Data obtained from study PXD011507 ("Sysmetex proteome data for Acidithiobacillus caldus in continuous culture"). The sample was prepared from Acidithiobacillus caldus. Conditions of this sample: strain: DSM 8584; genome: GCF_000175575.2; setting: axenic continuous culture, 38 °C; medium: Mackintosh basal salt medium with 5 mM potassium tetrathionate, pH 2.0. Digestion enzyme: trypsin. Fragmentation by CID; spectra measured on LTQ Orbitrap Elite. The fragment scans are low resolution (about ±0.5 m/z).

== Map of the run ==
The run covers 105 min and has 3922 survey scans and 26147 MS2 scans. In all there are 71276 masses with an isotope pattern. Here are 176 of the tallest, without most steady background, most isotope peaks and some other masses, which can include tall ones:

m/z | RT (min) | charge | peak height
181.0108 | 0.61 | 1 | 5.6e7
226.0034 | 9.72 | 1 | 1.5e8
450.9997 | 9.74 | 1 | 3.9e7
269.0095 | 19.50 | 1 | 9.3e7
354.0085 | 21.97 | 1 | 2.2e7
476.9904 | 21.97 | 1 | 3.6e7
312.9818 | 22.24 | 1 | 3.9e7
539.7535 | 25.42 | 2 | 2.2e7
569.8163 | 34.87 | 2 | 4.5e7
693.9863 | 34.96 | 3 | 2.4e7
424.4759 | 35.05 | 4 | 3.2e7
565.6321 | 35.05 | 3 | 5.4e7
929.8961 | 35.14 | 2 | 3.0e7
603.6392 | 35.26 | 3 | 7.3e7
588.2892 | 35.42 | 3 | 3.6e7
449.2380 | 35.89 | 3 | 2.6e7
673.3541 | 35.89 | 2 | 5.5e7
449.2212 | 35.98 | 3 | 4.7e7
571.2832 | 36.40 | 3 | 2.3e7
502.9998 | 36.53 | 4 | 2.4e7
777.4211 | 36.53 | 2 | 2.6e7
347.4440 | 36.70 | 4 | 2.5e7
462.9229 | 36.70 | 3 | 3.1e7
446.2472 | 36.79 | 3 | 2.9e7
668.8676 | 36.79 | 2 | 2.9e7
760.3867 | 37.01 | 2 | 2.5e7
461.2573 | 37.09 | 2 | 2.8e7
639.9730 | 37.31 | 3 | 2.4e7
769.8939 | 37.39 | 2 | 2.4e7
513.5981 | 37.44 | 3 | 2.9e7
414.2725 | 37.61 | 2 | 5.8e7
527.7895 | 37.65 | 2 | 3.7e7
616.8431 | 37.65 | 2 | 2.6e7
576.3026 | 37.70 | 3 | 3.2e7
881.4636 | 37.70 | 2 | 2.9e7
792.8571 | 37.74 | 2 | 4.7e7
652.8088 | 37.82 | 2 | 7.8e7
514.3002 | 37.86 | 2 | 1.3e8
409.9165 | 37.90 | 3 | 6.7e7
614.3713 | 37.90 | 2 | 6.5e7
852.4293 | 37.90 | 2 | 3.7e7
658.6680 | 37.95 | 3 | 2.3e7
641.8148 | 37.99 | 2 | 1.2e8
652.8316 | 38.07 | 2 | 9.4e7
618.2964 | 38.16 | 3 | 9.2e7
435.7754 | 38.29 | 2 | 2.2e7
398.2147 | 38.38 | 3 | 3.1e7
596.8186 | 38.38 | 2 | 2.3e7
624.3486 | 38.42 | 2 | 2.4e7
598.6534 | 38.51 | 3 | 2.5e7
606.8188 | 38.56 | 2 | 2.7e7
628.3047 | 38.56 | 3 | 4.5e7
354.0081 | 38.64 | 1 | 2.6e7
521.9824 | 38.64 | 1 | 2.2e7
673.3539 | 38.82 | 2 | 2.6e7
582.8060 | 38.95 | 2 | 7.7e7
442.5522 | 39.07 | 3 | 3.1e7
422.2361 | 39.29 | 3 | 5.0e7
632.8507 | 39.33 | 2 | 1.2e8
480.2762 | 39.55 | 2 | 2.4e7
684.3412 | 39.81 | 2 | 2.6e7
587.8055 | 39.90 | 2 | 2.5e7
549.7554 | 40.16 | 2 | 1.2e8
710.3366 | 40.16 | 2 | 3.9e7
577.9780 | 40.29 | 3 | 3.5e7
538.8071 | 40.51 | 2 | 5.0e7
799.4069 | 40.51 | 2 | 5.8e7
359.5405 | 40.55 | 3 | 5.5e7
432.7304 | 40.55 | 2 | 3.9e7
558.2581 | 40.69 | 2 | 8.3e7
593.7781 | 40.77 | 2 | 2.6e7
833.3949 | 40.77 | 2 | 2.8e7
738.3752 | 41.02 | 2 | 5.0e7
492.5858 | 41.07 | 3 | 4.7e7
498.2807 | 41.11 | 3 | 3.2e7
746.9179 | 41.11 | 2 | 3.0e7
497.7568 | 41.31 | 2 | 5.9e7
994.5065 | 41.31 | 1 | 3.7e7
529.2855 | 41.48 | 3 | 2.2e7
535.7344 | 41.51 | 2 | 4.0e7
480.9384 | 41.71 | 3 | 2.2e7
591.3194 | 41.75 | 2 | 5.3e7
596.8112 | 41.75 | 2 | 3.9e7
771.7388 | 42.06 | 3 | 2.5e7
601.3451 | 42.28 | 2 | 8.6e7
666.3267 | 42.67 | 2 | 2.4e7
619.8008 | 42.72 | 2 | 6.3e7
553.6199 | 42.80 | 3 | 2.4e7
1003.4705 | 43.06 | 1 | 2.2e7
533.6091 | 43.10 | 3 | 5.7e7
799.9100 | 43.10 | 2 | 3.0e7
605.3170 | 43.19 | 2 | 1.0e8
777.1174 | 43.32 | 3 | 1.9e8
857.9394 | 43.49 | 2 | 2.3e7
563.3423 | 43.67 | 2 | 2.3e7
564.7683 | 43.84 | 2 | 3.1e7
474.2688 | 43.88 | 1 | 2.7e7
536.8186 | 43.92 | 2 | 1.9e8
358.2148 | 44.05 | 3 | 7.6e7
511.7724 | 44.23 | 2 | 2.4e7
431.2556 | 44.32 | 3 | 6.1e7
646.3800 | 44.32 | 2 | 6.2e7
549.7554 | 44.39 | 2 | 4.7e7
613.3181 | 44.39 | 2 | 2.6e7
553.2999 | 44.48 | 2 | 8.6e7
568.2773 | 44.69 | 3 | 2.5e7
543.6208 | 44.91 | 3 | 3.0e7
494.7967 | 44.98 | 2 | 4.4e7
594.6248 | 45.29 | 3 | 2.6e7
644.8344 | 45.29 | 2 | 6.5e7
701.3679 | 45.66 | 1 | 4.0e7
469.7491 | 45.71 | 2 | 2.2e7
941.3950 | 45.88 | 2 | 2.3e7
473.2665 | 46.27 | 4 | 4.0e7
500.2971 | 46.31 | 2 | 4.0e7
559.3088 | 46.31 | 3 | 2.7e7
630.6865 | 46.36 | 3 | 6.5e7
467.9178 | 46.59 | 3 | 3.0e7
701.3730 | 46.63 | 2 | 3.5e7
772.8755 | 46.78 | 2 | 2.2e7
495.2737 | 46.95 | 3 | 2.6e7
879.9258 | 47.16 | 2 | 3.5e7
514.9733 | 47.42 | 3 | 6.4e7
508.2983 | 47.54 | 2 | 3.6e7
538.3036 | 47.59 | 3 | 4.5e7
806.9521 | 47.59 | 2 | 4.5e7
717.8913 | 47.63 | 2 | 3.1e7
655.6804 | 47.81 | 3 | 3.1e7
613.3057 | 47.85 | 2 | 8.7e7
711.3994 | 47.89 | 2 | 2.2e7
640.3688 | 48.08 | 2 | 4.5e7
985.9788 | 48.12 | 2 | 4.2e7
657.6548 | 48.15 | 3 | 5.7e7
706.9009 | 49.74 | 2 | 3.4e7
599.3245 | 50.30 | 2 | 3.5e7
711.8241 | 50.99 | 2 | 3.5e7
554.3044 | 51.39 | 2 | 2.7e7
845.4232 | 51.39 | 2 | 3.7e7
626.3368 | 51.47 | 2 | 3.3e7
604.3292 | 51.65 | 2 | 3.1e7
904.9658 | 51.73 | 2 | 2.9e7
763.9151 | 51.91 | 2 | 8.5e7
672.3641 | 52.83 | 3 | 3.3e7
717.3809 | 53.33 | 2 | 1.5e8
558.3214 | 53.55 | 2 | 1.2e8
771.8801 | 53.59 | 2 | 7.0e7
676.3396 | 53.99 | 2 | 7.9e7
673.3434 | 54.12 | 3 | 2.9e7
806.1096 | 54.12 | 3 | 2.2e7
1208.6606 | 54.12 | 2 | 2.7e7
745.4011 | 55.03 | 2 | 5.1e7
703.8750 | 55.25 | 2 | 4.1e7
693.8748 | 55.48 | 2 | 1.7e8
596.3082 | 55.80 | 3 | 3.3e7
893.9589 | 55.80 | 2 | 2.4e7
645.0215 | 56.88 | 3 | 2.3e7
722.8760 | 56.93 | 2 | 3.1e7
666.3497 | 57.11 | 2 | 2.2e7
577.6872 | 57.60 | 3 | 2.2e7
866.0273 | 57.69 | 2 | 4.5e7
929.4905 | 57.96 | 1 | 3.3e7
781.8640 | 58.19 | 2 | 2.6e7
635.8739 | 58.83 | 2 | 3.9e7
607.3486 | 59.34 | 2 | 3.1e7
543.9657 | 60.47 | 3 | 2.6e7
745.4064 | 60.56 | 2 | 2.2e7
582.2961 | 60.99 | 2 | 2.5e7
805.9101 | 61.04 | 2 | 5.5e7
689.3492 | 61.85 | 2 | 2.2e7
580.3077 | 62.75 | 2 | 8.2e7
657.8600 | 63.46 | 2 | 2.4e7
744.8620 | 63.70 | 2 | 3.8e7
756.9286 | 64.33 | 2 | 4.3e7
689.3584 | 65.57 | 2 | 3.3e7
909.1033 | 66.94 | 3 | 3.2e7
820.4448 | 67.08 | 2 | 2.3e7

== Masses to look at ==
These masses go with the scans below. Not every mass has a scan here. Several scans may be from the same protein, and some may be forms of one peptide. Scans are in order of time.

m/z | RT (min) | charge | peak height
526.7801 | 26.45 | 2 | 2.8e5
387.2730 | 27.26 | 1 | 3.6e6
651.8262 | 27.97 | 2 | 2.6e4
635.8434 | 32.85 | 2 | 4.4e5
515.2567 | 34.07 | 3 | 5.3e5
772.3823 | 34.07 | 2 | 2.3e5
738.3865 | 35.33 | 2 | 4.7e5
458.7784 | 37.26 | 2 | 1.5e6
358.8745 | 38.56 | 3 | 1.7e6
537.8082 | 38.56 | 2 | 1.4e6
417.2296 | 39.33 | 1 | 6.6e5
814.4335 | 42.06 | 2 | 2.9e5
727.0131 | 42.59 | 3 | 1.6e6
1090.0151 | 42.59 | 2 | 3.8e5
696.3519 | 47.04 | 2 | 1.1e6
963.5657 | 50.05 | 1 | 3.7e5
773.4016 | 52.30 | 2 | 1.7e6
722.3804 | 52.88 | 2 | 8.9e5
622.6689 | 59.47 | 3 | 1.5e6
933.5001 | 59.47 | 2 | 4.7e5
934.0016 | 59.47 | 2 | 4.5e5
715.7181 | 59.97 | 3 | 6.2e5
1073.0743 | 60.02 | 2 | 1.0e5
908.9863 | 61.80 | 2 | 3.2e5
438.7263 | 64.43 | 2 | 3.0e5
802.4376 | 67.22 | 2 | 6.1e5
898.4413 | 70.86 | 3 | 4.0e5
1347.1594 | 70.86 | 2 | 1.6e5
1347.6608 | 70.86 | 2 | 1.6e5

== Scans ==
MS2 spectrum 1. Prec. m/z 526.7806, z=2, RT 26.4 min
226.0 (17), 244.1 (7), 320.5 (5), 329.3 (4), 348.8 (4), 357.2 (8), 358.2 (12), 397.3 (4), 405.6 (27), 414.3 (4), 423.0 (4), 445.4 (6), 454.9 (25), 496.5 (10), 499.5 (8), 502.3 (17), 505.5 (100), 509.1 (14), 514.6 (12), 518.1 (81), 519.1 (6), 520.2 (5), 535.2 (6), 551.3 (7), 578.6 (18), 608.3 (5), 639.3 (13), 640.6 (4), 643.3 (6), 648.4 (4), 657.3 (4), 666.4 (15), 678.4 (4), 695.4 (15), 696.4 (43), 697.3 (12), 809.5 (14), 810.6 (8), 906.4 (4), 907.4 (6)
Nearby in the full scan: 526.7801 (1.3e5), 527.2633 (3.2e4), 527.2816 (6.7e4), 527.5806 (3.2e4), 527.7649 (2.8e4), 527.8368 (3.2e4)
Annotated peaks: none made
Match: no confident match

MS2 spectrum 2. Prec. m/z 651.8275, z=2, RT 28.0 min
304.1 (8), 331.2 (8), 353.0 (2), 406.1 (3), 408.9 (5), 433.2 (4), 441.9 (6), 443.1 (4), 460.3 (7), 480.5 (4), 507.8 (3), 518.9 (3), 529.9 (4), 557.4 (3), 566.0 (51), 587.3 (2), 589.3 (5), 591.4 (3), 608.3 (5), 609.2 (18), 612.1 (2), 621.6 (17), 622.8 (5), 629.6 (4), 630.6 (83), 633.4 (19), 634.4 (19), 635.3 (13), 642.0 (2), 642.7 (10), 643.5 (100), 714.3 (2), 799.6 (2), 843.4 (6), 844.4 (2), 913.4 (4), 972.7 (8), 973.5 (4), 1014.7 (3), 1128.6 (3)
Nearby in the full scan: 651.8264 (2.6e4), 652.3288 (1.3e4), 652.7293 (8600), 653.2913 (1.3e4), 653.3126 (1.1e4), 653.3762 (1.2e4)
Annotated peaks: [(331.2, "y3 +GVR"), (460.3, "y4 +E"), (589.3, "y5 +E"), (408.9, "y7++ +AR"), (566.0, "y10++ +VTN"), (714.3, "b6"), (843.4, "b7 +E"), (1128.6, "b10 +EGV"), (913.4, "y8-NH3"), (642.7, "precursor-H2O++"), (844.4, "b7 iso1")]
Match: [Carbamyl]-EVTNAREEGVR 0.85
Source protein: Glutamate synthase [NADPH] small chain (BAE27_14590, A0A1E7YJA1)

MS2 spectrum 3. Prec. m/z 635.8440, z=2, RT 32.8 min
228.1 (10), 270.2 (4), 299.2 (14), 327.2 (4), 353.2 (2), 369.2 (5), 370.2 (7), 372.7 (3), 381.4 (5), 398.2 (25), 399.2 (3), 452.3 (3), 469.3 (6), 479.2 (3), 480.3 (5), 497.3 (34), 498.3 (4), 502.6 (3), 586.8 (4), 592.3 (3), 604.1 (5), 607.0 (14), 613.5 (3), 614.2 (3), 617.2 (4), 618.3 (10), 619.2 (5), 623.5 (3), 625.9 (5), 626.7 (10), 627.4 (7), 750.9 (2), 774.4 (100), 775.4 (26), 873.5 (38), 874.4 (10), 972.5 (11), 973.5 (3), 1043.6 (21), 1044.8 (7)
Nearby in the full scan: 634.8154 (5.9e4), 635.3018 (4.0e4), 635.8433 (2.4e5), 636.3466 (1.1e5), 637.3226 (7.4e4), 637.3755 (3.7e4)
Annotated peaks: [(774.4, "y7"), (873.5, "y8 +V"), (972.5, "y9 +V"), (1043.6, "y10 +A"), (228.1, "b2 +VQ"), (299.2, "b3 +A"), (398.2, "b4 +V"), (497.3, "b5 +V"), (479.2, "b5-H2O"), (480.3, "b5-NH3"), (370.2, "a4"), (469.3, "a5"), (626.7, "precursor-H2O++"), (399.2, "b4 iso1"), (498.3, "b5 iso1"), (775.4, "y7 iso1"), (874.4, "y8 iso1"), (973.5, "y9 iso1"), (1044.8, "y10 iso1")]
Match: VQAVVPDNTTAR 0.90
Source protein: Uncharacterized protein (BAE27_05780, A0A1E7YNI3)

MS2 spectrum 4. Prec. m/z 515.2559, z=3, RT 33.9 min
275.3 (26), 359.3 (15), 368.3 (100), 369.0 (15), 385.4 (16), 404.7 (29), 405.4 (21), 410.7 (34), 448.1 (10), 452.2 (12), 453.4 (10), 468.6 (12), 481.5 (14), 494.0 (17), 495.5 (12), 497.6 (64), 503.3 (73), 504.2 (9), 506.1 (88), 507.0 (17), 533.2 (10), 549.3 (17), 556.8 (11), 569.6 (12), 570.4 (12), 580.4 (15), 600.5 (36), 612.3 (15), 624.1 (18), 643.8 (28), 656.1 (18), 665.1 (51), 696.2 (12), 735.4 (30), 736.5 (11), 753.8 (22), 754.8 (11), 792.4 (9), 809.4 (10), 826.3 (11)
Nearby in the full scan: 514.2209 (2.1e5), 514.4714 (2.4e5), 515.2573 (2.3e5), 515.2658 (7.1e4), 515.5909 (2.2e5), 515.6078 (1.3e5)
Annotated peaks: [(735.4, "y7"), (368.3, "y7++"), (506.1, "y9++ +YI"), (556.8, "y10++ +T"), (600.5, "y11++ +S"), (665.1, "y12++ +E"), (533.2, "b5"), (696.2, "b6 +Y"), (809.4, "b7 +I"), (405.4, "b7++"), (549.3, "y5-H2O"), (736.5, "y7 iso1")]
Match: TNESTYIPAGTPHR 0.90
Source protein: mannose-1-phosphate guanylyltransferase (BAE30_01215, A0A1E7Z2U2)

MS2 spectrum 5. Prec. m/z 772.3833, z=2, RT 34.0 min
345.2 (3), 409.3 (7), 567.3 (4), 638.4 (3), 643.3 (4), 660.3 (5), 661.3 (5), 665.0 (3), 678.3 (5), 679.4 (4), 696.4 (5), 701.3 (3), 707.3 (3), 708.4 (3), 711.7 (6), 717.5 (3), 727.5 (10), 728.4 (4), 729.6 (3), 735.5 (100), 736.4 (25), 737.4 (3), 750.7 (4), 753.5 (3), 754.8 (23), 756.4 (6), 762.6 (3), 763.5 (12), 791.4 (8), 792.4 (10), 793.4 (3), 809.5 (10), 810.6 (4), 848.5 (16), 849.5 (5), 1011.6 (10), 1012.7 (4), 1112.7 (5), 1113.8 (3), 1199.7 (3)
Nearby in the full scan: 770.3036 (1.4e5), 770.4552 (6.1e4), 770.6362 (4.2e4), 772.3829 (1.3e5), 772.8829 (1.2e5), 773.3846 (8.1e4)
The same neutral mass as scan 4, at another charge and at about the same time. Recurring here: that scan's b6, b7, y7 and y12++.
Annotated peaks: [(409.3, "y3 +PHR"), (567.3, "y5 +GT"), (638.4, "y6 +A"), (735.5, "y7 +P"), (848.5, "y8 +I"), (1011.6, "y9 +Y"), (1112.7, "y10 +T"), (1199.7, "y11 +S"), (665.0, "y12++ +E"), (345.2, "b3 +TNE"), (696.4, "b6 +STY"), (809.5, "b7 +I"), (717.5, "y7-H2O"), (678.3, "b6-H2O"), (791.4, "b7-H2O"), (792.4, "b7-NH3"), (763.5, "precursor-H2O++"), (736.4, "y7 iso1"), (793.4, "b7-NH3 iso1"), (810.6, "b7 iso1"), (849.5, "y8 iso1"), (1012.7, "y9 iso1"), (1113.8, "y10 iso1")]
Match: TNESTYIPAGTPHR 0.99
Source protein: mannose-1-phosphate guanylyltransferase (BAE30_01215, A0A1E7Z2U2)

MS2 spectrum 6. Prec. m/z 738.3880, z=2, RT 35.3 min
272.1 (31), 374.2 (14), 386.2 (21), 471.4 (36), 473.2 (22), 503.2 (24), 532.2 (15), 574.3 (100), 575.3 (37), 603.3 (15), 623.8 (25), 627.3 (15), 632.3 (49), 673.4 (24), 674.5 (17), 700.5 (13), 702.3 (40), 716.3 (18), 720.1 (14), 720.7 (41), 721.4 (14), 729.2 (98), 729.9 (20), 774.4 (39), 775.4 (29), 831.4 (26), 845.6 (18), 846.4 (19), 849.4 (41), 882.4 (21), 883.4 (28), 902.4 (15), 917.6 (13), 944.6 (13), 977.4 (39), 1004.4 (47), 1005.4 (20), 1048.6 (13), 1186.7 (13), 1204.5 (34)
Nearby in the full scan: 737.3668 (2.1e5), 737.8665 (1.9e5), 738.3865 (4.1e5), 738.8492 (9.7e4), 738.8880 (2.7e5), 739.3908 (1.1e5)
Annotated peaks: [(272.1, "y2 +PR"), (386.2, "y3 +N"), (473.2, "y4 +S"), (574.3, "y5 +T"), (702.3, "y6 +Q"), (849.4, "y7 +F"), (977.4, "y8 +Q"), (1048.6, "y9 +A"), (632.3, "y11++ +TN"), (627.3, "b6"), (774.4, "b7 +F"), (902.4, "b8 +Q"), (1204.5, "b11 +TSN"), (831.4, "y7-H2O"), (729.2, "precursor-H2O++"), (575.3, "y5 iso1")]
Match: VITNAQFQTSNPR 0.99
Source protein: Glutamate synthase [NADPH] small chain (BAE27_14590, A0A1E7YJA1)

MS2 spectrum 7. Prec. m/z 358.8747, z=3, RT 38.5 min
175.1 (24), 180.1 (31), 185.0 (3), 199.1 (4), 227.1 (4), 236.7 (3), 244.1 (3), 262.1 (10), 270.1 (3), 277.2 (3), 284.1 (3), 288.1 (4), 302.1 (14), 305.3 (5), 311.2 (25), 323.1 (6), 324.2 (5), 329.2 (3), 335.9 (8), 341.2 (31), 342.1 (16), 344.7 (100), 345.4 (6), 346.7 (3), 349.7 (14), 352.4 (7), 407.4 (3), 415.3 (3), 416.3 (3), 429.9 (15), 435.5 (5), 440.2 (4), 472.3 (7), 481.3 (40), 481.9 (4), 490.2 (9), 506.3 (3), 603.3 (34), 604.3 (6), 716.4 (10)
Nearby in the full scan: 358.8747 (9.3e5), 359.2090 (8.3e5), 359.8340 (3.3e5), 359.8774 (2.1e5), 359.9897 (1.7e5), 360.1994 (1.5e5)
Annotated peaks: [(175.1, "y1 +R"), (262.1, "y2 +S"), (180.1, "y3++ +P"), (472.3, "y4 +I"), (236.7, "y4++"), (481.3, "y8++"), (603.3, "b5"), (302.1, "b5++"), (716.4, "b6 +I"), (407.4, "b7++ +P"), (244.1, "y2-H2O"), (341.2, "y3-H2O"), (349.7, "b6-H2O++"), (604.3, "b5 iso1")]
Match: IGRFEIPSR 0.99
Source protein: Energy-dependent translational throttle protein EttA (ettA, A0A1E7YKM1)

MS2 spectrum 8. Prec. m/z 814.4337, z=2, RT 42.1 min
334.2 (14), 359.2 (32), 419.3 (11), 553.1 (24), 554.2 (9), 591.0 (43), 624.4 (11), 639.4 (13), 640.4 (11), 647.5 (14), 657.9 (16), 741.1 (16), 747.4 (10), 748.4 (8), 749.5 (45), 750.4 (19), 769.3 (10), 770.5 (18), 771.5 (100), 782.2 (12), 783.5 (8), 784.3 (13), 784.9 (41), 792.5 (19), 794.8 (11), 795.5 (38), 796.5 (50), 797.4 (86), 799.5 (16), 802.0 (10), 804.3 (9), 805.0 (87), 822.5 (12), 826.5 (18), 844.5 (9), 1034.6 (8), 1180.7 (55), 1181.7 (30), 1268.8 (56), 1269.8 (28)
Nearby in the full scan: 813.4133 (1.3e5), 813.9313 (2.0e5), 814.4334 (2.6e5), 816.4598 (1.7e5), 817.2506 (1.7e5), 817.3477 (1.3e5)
Annotated peaks: [(359.2, "y3 +PDK"), (826.5, "y7"), (1180.7, "y10 +PQE"), (591.0, "y10++"), (647.5, "y11++ +L"), (334.2, "b3 +IGY"), (1268.8, "b11"), (741.1, "b13++ +PD"), (783.5, "b7-H2O"), (419.3, "a4"), (805.0, "precursor-H2O++"), (1181.7, "y10 iso1"), (1269.8, "b11 iso1")]
Match: IGYLPQEPRVDPDK via the M+1 peak 0.85
Source protein: Energy-dependent translational throttle protein EttA (ettA, A0A1E7YKM1)

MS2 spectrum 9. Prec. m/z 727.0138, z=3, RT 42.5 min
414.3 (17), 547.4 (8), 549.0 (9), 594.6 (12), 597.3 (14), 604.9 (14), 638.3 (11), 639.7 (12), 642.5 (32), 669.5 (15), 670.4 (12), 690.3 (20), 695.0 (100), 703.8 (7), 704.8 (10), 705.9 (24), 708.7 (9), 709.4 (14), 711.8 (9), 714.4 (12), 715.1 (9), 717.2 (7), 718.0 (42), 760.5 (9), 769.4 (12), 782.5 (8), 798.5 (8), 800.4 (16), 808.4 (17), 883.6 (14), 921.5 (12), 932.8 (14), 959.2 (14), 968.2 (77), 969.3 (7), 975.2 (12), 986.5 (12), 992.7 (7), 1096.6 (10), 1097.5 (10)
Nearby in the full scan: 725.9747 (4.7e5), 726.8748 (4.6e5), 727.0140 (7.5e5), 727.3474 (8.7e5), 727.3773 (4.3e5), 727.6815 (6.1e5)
Annotated peaks: [(414.3, "y4"), (642.5, "y6 +PM"), (800.4, "y8 +AS"), (986.5, "y10 +GE"), (703.8, "y13++ +QYE"), (932.8, "y17++"), (968.2, "y18++ +A"), (597.3, "b10++"), (690.3, "b12++ +GE"), (769.4, "b14++ +AS"), (883.6, "b16++ +PM"), (695.0, "y13-H2O++"), (760.5, "b14-H2O++")]
Match: IMAGEDRQYEGEASPMPGLK 0.90
Source protein: Energy-dependent translational throttle protein EttA (ettA, A0A1E7YKM1)

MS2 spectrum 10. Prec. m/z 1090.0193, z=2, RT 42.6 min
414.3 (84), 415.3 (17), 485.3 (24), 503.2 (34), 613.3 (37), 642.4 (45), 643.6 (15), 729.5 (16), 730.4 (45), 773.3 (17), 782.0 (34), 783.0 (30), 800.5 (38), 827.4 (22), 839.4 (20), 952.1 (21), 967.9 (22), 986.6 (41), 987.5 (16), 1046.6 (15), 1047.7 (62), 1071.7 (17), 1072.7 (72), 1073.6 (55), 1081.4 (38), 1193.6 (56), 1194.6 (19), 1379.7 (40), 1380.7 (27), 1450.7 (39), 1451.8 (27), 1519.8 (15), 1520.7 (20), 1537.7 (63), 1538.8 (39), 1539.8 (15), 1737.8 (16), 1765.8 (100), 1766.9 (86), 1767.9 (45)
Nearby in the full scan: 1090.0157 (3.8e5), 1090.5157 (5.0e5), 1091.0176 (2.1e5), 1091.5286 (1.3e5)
Same neutral mass as scan 9, at another charge and at about the same time. Recurring here: that scan's y4, y6, y8, y10 and y18++.
Annotated peaks: [(414.3, "y4"), (642.4, "y6 +PM"), (729.5, "y7 +S"), (800.5, "y8 +A"), (986.6, "y10 +GE"), (782.0, "y14++"), (839.4, "y15++ +D"), (967.9, "y18++ +AGE"), (773.3, "b7"), (1193.6, "b10 +QYE"), (1379.7, "b12 +GE"), (1450.7, "b13 +A"), (1537.7, "b14 +S"), (1765.8, "b16 +PM"), (1046.6, "b9-H2O"), (1519.8, "b14-H2O"), (1520.7, "b14-NH3"), (1737.8, "a16"), (1081.4, "precursor-H2O++"), (415.3, "y4 iso1"), (987.5, "y10 iso1"), (1194.6, "b10 iso1"), (1380.7, "b12 iso1"), (1451.8, "b13 iso1"), (1538.8, "b14 iso1"), (1766.9, "b16 iso1")]
Match: IMAGEDRQYEGEASPMPGLK 0.90
Source protein: Energy-dependent translational throttle protein EttA (ettA, A0A1E7YKM1)

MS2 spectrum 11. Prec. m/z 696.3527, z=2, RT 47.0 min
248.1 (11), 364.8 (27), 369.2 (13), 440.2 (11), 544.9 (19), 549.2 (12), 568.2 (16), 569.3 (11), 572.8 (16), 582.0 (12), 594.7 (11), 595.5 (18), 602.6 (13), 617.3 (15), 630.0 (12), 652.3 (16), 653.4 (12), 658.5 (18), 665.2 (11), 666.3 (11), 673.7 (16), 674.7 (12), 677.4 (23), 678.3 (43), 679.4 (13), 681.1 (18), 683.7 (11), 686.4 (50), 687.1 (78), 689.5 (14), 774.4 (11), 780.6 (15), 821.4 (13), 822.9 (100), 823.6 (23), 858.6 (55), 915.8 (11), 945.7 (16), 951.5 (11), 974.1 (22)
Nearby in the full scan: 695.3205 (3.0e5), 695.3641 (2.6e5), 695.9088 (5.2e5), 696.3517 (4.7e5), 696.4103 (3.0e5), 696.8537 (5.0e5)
Annotated peaks: [(602.6, "y5"), (858.6, "y8 +GAQ"), (687.1, "precursor-H2O++")]
Match: SFDLAGAQLQADR 0.60
Source protein: Glutamate synthase [NADPH] small chain (BAE27_14590, A0A1E7YJA1), if the peptide is right

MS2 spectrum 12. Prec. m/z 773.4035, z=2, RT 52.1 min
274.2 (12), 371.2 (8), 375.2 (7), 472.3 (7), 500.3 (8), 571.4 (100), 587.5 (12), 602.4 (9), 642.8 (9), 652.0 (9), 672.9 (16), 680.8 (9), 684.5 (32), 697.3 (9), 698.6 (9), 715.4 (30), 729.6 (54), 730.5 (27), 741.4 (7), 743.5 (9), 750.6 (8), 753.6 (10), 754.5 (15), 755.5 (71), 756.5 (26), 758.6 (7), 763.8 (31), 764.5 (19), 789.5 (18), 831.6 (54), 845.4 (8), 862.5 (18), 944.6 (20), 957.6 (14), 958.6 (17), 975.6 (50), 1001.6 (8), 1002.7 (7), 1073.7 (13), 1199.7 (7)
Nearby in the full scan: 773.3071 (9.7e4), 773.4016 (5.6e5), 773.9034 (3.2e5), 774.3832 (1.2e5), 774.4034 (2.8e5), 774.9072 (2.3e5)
Annotated peaks: [(375.2, "y3 +AER"), (571.4, "y5 +PV"), (684.5, "y6 +I"), (831.6, "y7 +F"), (944.6, "y8 +I"), (1073.7, "y9 +E"), (652.0, "y11++ +TQ"), (602.4, "b5"), (715.4, "b6 +I"), (862.5, "b7 +F"), (975.6, "b8 +I"), (697.3, "b6-H2O"), (845.4, "b7-NH3"), (957.6, "b8-H2O"), (958.6, "b8-NH3"), (764.5, "precursor-H2O++")]
Match: NETQEIFIPVAER 0.99
Source protein: Energy-dependent translational throttle protein EttA (ettA, A0A1E7YKM1)

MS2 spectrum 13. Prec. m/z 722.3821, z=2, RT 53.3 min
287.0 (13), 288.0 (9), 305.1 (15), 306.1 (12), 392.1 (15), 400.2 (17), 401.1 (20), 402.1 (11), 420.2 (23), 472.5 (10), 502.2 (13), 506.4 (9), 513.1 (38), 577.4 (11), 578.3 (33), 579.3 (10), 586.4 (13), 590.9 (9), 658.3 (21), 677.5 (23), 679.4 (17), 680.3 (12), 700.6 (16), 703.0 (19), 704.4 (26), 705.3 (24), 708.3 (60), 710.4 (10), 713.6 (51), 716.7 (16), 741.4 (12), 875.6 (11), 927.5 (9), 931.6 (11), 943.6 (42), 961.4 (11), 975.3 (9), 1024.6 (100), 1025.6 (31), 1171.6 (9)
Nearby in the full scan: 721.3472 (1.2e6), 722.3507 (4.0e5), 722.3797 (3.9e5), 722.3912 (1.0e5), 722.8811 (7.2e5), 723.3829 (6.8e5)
Annotated peaks: [(741.4, "y7"), (927.5, "y9 +GE"), (1024.6, "y10 +P"), (1171.6, "y11 +F"), (586.4, "y11++"), (420.2, "b4"), (577.4, "y11-H2O++"), (392.1, "a4"), (513.1, "y5 or y10++"), (713.6, "precursor-H2O++"), (1025.6, "y10 iso1")]
Match: TGNFPGEDLPGVIK 0.90
Source protein: Glutamate synthase [NADPH] small chain (BAE27_14590, A0A1E7YJA1)

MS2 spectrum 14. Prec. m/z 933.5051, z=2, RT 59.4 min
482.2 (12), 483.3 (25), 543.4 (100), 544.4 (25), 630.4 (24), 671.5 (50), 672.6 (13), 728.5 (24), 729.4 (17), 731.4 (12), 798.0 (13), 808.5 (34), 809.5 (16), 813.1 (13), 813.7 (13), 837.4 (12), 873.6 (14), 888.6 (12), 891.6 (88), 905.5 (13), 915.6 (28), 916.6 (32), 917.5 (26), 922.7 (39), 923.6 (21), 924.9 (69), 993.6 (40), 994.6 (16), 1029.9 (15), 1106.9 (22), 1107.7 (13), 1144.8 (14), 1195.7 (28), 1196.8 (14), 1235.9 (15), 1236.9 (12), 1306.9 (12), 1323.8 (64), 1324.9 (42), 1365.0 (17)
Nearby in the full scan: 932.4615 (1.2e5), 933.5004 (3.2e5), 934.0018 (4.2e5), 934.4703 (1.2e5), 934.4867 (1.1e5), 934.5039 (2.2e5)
Annotated peaks: [(543.4, "y5"), (671.5, "y6 +Q"), (808.5, "y7 +H"), (922.7, "y8 +N"), (993.6, "y9 +A"), (813.1, "y14++"), (873.6, "b8"), (1195.7, "b11 +ANH"), (1323.8, "b12 +Q"), (924.9, "precursor-H2O++"), (544.4, "y5 iso1"), (672.6, "y6 iso1"), (809.5, "y7 iso1"), (923.6, "y8 iso1"), (994.6, "y9 iso1"), (1196.8, "b11 iso1"), (1324.9, "b12 iso1")]
Match: AGIFLEELANHQPALSR 0.99
Source protein: mannose-1-phosphate guanylyltransferase (BAE30_01215, A0A1E7Z2U2)

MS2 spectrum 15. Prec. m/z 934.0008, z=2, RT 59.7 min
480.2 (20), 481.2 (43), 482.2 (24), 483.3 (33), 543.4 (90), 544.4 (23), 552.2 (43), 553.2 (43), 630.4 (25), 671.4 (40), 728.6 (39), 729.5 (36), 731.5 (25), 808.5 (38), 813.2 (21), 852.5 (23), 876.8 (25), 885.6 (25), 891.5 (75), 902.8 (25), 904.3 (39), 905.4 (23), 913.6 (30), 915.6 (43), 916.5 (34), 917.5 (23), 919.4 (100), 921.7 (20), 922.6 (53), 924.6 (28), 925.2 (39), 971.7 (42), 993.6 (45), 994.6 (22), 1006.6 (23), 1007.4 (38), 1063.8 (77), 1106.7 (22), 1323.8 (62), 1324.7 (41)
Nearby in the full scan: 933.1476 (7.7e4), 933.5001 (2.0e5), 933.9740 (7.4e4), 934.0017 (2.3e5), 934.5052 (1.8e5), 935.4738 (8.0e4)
Annotated peaks: [(543.4, "y5"), (671.4, "y6 +Q"), (808.5, "y7 +H"), (922.6, "y8 +N"), (993.6, "y9 +A"), (1106.7, "y10 +L"), (813.2, "y14++"), (1323.8, "b12"), (924.6, "precursor-H2O++"), (544.4, "y5 iso1"), (994.6, "y9 iso1"), (1324.7, "b12 iso1")]
Match: AGIFLEELANHQPALSR via the M+1 peak 0.90
Source protein: mannose-1-phosphate guanylyltransferase (BAE30_01215, A0A1E7Z2U2)

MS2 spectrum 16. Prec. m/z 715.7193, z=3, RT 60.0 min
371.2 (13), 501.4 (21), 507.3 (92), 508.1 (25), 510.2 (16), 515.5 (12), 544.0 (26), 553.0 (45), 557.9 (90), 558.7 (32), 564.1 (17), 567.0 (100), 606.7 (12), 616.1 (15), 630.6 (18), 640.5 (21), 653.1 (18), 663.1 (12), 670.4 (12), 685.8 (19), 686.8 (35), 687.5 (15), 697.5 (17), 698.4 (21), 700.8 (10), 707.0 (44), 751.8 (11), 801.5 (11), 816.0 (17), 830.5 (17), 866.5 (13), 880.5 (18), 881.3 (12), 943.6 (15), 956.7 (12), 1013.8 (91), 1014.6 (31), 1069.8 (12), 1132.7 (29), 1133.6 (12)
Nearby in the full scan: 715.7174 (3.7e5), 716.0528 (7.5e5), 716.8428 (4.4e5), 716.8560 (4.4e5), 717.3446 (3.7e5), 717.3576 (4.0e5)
Annotated peaks: [(501.4, "y4"), (801.5, "y7 +GEN"), (1013.8, "y9 +PD"), (507.3, "y9++"), (564.1, "y10++ +L"), (510.2, "b9++"), (1132.7, "b10 +L"), (567.0, "b10++"), (371.2, "y3-NH3"), (557.9, "b10-H2O++"), (1014.6, "y9 iso1"), (1133.6, "b10 iso1")]
Match: [Gln->pyro-Glu]-QSHPKPFLTLPDGENLLQK 0.90
Source protein: mannose-1-phosphate guanylyltransferase (BAE30_01215, A0A1E7Z2U2)

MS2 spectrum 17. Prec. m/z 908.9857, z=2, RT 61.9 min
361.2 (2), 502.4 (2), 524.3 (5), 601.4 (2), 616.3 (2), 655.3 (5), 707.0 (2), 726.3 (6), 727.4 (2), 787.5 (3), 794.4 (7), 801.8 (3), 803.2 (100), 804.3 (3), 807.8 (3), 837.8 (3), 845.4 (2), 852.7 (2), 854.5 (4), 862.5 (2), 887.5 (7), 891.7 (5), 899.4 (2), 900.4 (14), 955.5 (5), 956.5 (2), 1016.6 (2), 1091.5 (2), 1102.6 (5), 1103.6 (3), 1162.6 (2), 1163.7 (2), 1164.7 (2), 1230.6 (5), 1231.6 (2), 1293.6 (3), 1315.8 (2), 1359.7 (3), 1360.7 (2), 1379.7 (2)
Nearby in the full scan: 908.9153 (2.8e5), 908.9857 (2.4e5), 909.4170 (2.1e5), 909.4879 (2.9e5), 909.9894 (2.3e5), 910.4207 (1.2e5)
Annotated peaks: [(502.4, "y4"), (601.4, "y5 +V"), (787.5, "y6 +W"), (1016.6, "y8 +TQ"), (1163.7, "y9 +F"), (803.2, "y13++"), (1164.7, "y9 iso1")]
Match: IVPQSEFTQWVQQVK 0.99
Source protein: Cytochrome ubiquinol oxidase subunit II (BAE27_08240, A0A1E7YU41)

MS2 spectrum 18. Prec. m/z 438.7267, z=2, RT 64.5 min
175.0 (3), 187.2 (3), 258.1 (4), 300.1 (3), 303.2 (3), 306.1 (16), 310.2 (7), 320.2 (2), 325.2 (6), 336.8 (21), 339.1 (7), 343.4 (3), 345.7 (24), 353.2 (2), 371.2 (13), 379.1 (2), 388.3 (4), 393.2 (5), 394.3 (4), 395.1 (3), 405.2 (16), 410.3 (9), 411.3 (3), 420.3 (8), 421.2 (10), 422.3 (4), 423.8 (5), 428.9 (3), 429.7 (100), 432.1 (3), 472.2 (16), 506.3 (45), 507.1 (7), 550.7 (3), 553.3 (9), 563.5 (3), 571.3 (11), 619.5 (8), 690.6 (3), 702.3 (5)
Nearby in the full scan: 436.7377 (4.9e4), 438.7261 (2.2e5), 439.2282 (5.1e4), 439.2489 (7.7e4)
Annotated peaks: [(405.2, "y3 +ETR"), (506.3, "y4 +T"), (371.2, "b4"), (472.2, "b5 +T"), (258.1, "y2-H2O"), (388.3, "y3-NH3"), (353.2, "b4-H2O"), (429.7, "precursor-H2O++"), (507.1, "y4 iso1")]
Match: SSVPTETR 0.60; alternatively SSPVTETR 0.25
Source protein: Helicase ATP-binding domain-containing protein (BAE27_11895, A0A1E7Z0V4), if the peptide is right

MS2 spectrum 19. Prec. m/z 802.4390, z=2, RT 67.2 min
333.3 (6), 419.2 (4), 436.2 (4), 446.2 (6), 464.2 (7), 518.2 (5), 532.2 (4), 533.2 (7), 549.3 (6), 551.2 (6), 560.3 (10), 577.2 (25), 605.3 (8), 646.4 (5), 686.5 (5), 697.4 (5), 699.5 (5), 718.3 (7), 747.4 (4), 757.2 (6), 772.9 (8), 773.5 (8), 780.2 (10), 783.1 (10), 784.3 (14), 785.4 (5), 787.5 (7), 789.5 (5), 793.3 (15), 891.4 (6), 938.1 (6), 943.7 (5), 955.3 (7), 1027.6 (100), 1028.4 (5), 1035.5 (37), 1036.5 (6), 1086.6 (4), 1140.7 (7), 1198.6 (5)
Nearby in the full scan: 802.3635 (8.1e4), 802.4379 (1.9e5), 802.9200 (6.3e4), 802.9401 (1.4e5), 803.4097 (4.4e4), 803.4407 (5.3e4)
Annotated peaks: [(333.3, "y3 +GTR"), (518.2, "y6 +GGA"), (605.3, "y7 +S"), (718.3, "y8 +L"), (1027.6, "y11 +PVI"), (1140.7, "y12 +I"), (464.2, "b4"), (577.2, "b5 +I"), (773.5, "b7 +PV"), (1086.6, "b10 +ILS"), (446.2, "b4-H2O"), (560.3, "b5-NH3"), (436.2, "a4"), (549.3, "a5"), (646.4, "a6"), (793.3, "precursor-H2O++"), (1028.4, "y11 iso1")]
Match: MNAFIPVILSGGAGTR 0.90
Source protein: mannose-1-phosphate guanylyltransferase (BAE30_01215, A0A1E7Z2U2)

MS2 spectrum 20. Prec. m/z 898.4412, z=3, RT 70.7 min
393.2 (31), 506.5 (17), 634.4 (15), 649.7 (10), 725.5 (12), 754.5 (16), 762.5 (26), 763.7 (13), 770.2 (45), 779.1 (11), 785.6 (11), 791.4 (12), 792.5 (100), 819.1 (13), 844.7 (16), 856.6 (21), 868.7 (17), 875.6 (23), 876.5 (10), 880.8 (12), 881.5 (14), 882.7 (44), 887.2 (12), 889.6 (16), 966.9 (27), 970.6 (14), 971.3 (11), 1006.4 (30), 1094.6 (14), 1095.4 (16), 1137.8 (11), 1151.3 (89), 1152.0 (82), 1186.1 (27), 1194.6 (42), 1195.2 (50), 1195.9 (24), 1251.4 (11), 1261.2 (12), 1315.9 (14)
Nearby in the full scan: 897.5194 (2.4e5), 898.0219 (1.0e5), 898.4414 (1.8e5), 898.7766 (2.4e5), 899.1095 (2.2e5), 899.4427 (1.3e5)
Annotated peaks: [(393.2, "y3 +SMR"), (506.5, "y4 +L"), (634.4, "y5 +Q"), (762.5, "y6 +Q"), (875.6, "y7 +L"), (1006.4, "y8 +M"), (1137.8, "y9 +M"), (785.6, "b7"), (649.7, "b11++"), (779.1, "b14++ +STA"), (844.7, "b15++ +M"), (966.9, "b17++ +ML"), (1094.6, "b19++ +QQ"), (1151.3, "b20++ +L"), (1194.6, "b21++ +S"), (770.2, "b14-H2O++"), (1251.4, "b22-H2O++"), (876.5, "y7 iso1")]
Match: NLAMNLQQQQQSTAMMLQQLSMR 0.90
Source protein: Uncharacterized protein (BAE27_05780, A0A1E7YNI3)

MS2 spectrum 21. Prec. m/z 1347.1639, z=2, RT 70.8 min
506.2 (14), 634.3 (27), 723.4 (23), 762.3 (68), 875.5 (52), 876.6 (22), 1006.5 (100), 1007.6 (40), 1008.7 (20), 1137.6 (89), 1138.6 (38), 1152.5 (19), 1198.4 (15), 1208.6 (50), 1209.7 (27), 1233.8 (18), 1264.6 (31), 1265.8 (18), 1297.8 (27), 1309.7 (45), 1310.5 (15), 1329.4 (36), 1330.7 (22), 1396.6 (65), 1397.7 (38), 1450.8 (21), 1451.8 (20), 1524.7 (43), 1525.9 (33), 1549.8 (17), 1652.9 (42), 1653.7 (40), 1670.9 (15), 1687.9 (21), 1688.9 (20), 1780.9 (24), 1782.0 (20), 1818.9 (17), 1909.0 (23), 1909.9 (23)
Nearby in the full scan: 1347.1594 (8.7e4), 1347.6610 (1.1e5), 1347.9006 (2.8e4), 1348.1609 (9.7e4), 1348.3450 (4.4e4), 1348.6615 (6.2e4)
Same neutral mass as scan 20, in a different charge state and at about the same time. The peaks in common include that scan's y4, y5, y6, y7, y8 and y9.
Annotated peaks: [(506.2, "y4"), (634.3, "y5 +Q"), (762.3, "y6 +Q"), (875.5, "y7 +L"), (1006.5, "y8 +M"), (1137.6, "y9 +M"), (1208.6, "y10 +A"), (1309.7, "y11 +T"), (1396.6, "y12 +S"), (1524.7, "y13 +Q"), (1652.9, "y14 +Q"), (1780.9, "y15 +Q"), (1909.0, "y16 +Q"), (1198.4, "y20++"), (1233.8, "y21++ +A"), (1297.8, "b11"), (1687.9, "b15"), (1818.9, "b16 +M"), (1152.5, "b10-NH3"), (1670.9, "b15-NH3"), (876.6, "y7 iso1"), (1007.6, "y8 iso1"), (1138.6, "y9 iso1"), (1209.7, "y10 iso1"), (1310.5, "y11 iso1"), (1397.7, "y12 iso1"), (1653.7, "y14 iso1"), (1688.9, "b15 iso1"), (1782.0, "y15 iso1"), (1909.9, "y16 iso1")]
Match: NLAMNLQQQQQSTAMMLQQLSMR 0.99
Source protein: Uncharacterized protein (BAE27_05780, A0A1E7YNI3)

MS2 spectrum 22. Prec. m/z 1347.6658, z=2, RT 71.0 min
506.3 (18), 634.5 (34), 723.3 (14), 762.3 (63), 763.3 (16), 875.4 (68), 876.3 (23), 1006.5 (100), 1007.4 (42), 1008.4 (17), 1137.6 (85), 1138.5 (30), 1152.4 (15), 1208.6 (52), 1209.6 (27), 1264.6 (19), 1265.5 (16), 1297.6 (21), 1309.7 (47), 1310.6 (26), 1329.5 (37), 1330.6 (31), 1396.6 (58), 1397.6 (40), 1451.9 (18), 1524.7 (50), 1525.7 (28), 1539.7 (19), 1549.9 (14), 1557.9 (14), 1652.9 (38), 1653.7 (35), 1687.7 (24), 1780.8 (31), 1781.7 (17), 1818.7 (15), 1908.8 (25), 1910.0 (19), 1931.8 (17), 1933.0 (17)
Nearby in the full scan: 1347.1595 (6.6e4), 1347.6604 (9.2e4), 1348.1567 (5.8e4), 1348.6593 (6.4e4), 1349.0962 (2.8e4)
Annotated peaks: [(506.3, "y4"), (634.5, "y5 +Q"), (762.3, "y6 +Q"), (875.4, "y7 +L"), (1006.5, "y8 +M"), (1137.6, "y9 +M"), (1208.6, "y10 +A"), (1309.7, "y11 +T"), (1396.6, "y12 +S"), (1524.7, "y13 +Q"), (1652.9, "y14 +Q"), (1780.8, "y15 +Q"), (1908.8, "y16 +Q"), (1297.6, "b11"), (1687.7, "b15"), (1818.7, "b16 +M"), (1931.8, "b17 +L"), (1152.4, "b10-NH3"), (1539.7, "b14-NH3"), (763.3, "y6 iso1"), (876.3, "y7 iso1"), (1007.4, "y8 iso1"), (1138.5, "y9 iso1"), (1209.6, "y10 iso1"), (1310.6, "y11 iso1"), (1397.6, "y12 iso1"), (1525.7, "y13 iso1"), (1653.7, "y14 iso1"), (1781.7, "y15 iso1"), (1910.0, "y16 iso1"), (1933.0, "b17 iso1")]
Match: NLAMNLQQQQQSTAMMLQQLSMR via the M+1 peak 0.99
Source protein: Uncharacterized protein (BAE27_05780, A0A1E7YNI3)

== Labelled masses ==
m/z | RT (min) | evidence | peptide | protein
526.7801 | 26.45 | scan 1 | unlabelled | -
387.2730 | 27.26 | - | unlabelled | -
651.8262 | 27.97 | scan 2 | [Carbamyl]-EVTNAREEGVR | Glutamate synthase [NADPH] small chain (A0A1E7YJA1)
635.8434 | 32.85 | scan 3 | VQAVVPDNTTAR | Uncharacterized protein (A0A1E7YNI3)
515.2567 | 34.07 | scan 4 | TNESTYIPAGTPHR | mannose-1-phosphate guanylyltransferase (A0A1E7Z2U2)
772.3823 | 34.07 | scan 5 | TNESTYIPAGTPHR | mannose-1-phosphate guanylyltransferase (A0A1E7Z2U2)
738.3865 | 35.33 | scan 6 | VITNAQFQTSNPR | Glutamate synthase [NADPH] small chain (A0A1E7YJA1)
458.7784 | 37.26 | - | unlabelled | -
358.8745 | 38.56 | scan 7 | IGRFEIPSR | ettA
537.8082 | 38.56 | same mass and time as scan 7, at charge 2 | IGRFEIPSR | ettA
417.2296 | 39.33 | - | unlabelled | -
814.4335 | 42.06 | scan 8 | IGYLPQEPRVDPDK via the M+1 peak | ettA
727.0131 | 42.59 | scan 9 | IMAGEDRQYEGEASPMPGLK | ettA
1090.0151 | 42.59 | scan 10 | IMAGEDRQYEGEASPMPGLK | ettA
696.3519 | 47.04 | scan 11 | SFDLAGAQLQADR (uncertain) | Glutamate synthase [NADPH] small chain (A0A1E7YJA1), if the peptide is right
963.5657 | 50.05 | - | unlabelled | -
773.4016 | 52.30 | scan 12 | NETQEIFIPVAER | ettA
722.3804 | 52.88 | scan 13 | TGNFPGEDLPGVIK | Glutamate synthase [NADPH] small chain (A0A1E7YJA1)
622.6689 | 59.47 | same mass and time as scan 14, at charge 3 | AGIFLEELANHQPALSR | mannose-1-phosphate guanylyltransferase (A0A1E7Z2U2)
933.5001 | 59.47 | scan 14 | AGIFLEELANHQPALSR | mannose-1-phosphate guanylyltransferase (A0A1E7Z2U2)
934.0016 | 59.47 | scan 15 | AGIFLEELANHQPALSR via the M+1 peak | mannose-1-phosphate guanylyltransferase (A0A1E7Z2U2)
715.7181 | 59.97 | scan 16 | [Gln->pyro-Glu]-QSHPKPFLTLPDGENLLQK | mannose-1-phosphate guanylyltransferase (A0A1E7Z2U2)
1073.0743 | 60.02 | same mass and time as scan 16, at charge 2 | [Gln->pyro-Glu]-QSHPKPFLTLPDGENLLQK | mannose-1-phosphate guanylyltransferase (A0A1E7Z2U2)
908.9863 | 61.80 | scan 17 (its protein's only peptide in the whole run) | IVPQSEFTQWVQQVK | Cytochrome ubiquinol oxidase subunit II (A0A1E7YU41) (rests on one peptide)
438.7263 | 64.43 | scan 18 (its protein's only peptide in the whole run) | SSVPTETR (uncertain) | Helicase ATP-binding domain-containing protein (A0A1E7Z0V4), if the peptide is right (rests on one peptide)
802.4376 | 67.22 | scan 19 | MNAFIPVILSGGAGTR | mannose-1-phosphate guanylyltransferase (A0A1E7Z2U2)
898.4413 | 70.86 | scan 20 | NLAMNLQQQQQSTAMMLQQLSMR | Uncharacterized protein (A0A1E7YNI3)
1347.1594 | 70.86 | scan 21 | NLAMNLQQQQQSTAMMLQQLSMR | Uncharacterized protein (A0A1E7YNI3)
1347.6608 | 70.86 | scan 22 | NLAMNLQQQQQSTAMMLQQLSMR via the M+1 peak | Uncharacterized protein (A0A1E7YNI3)

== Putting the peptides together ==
- Scans 2, 6 and 13: 3 peptides of Glutamate synthase [NADPH] small chain (BAE27_14590, A0A1E7YJA1). These scans cover residues 244-257, 328-338 and 418-430 of its 464 residues. Scan 11 may belong here too.
- Scans 3, 20, 21 and 22: 2 peptides of Uncharacterized protein (BAE27_05780, A0A1E7YNI3). These scans cover residues 27-38 and 46-68 of its 134 residues.
- Scans 4, 5, 14, 15, 16 and 19: 4 peptides of mannose-1-phosphate guanylyltransferase (BAE30_01215, A0A1E7Z2U2). These scans cover residues 1-16, 23-41, 212-228 and 431-444 of its 481 residues.
- Scans 7, 8, 9, 10 and 12: 4 peptides of Energy-dependent translational throttle protein EttA (ettA, A0A1E7YKM1). These scans cover residues 51-84, 306-318 and 417-425 of its 555 residues.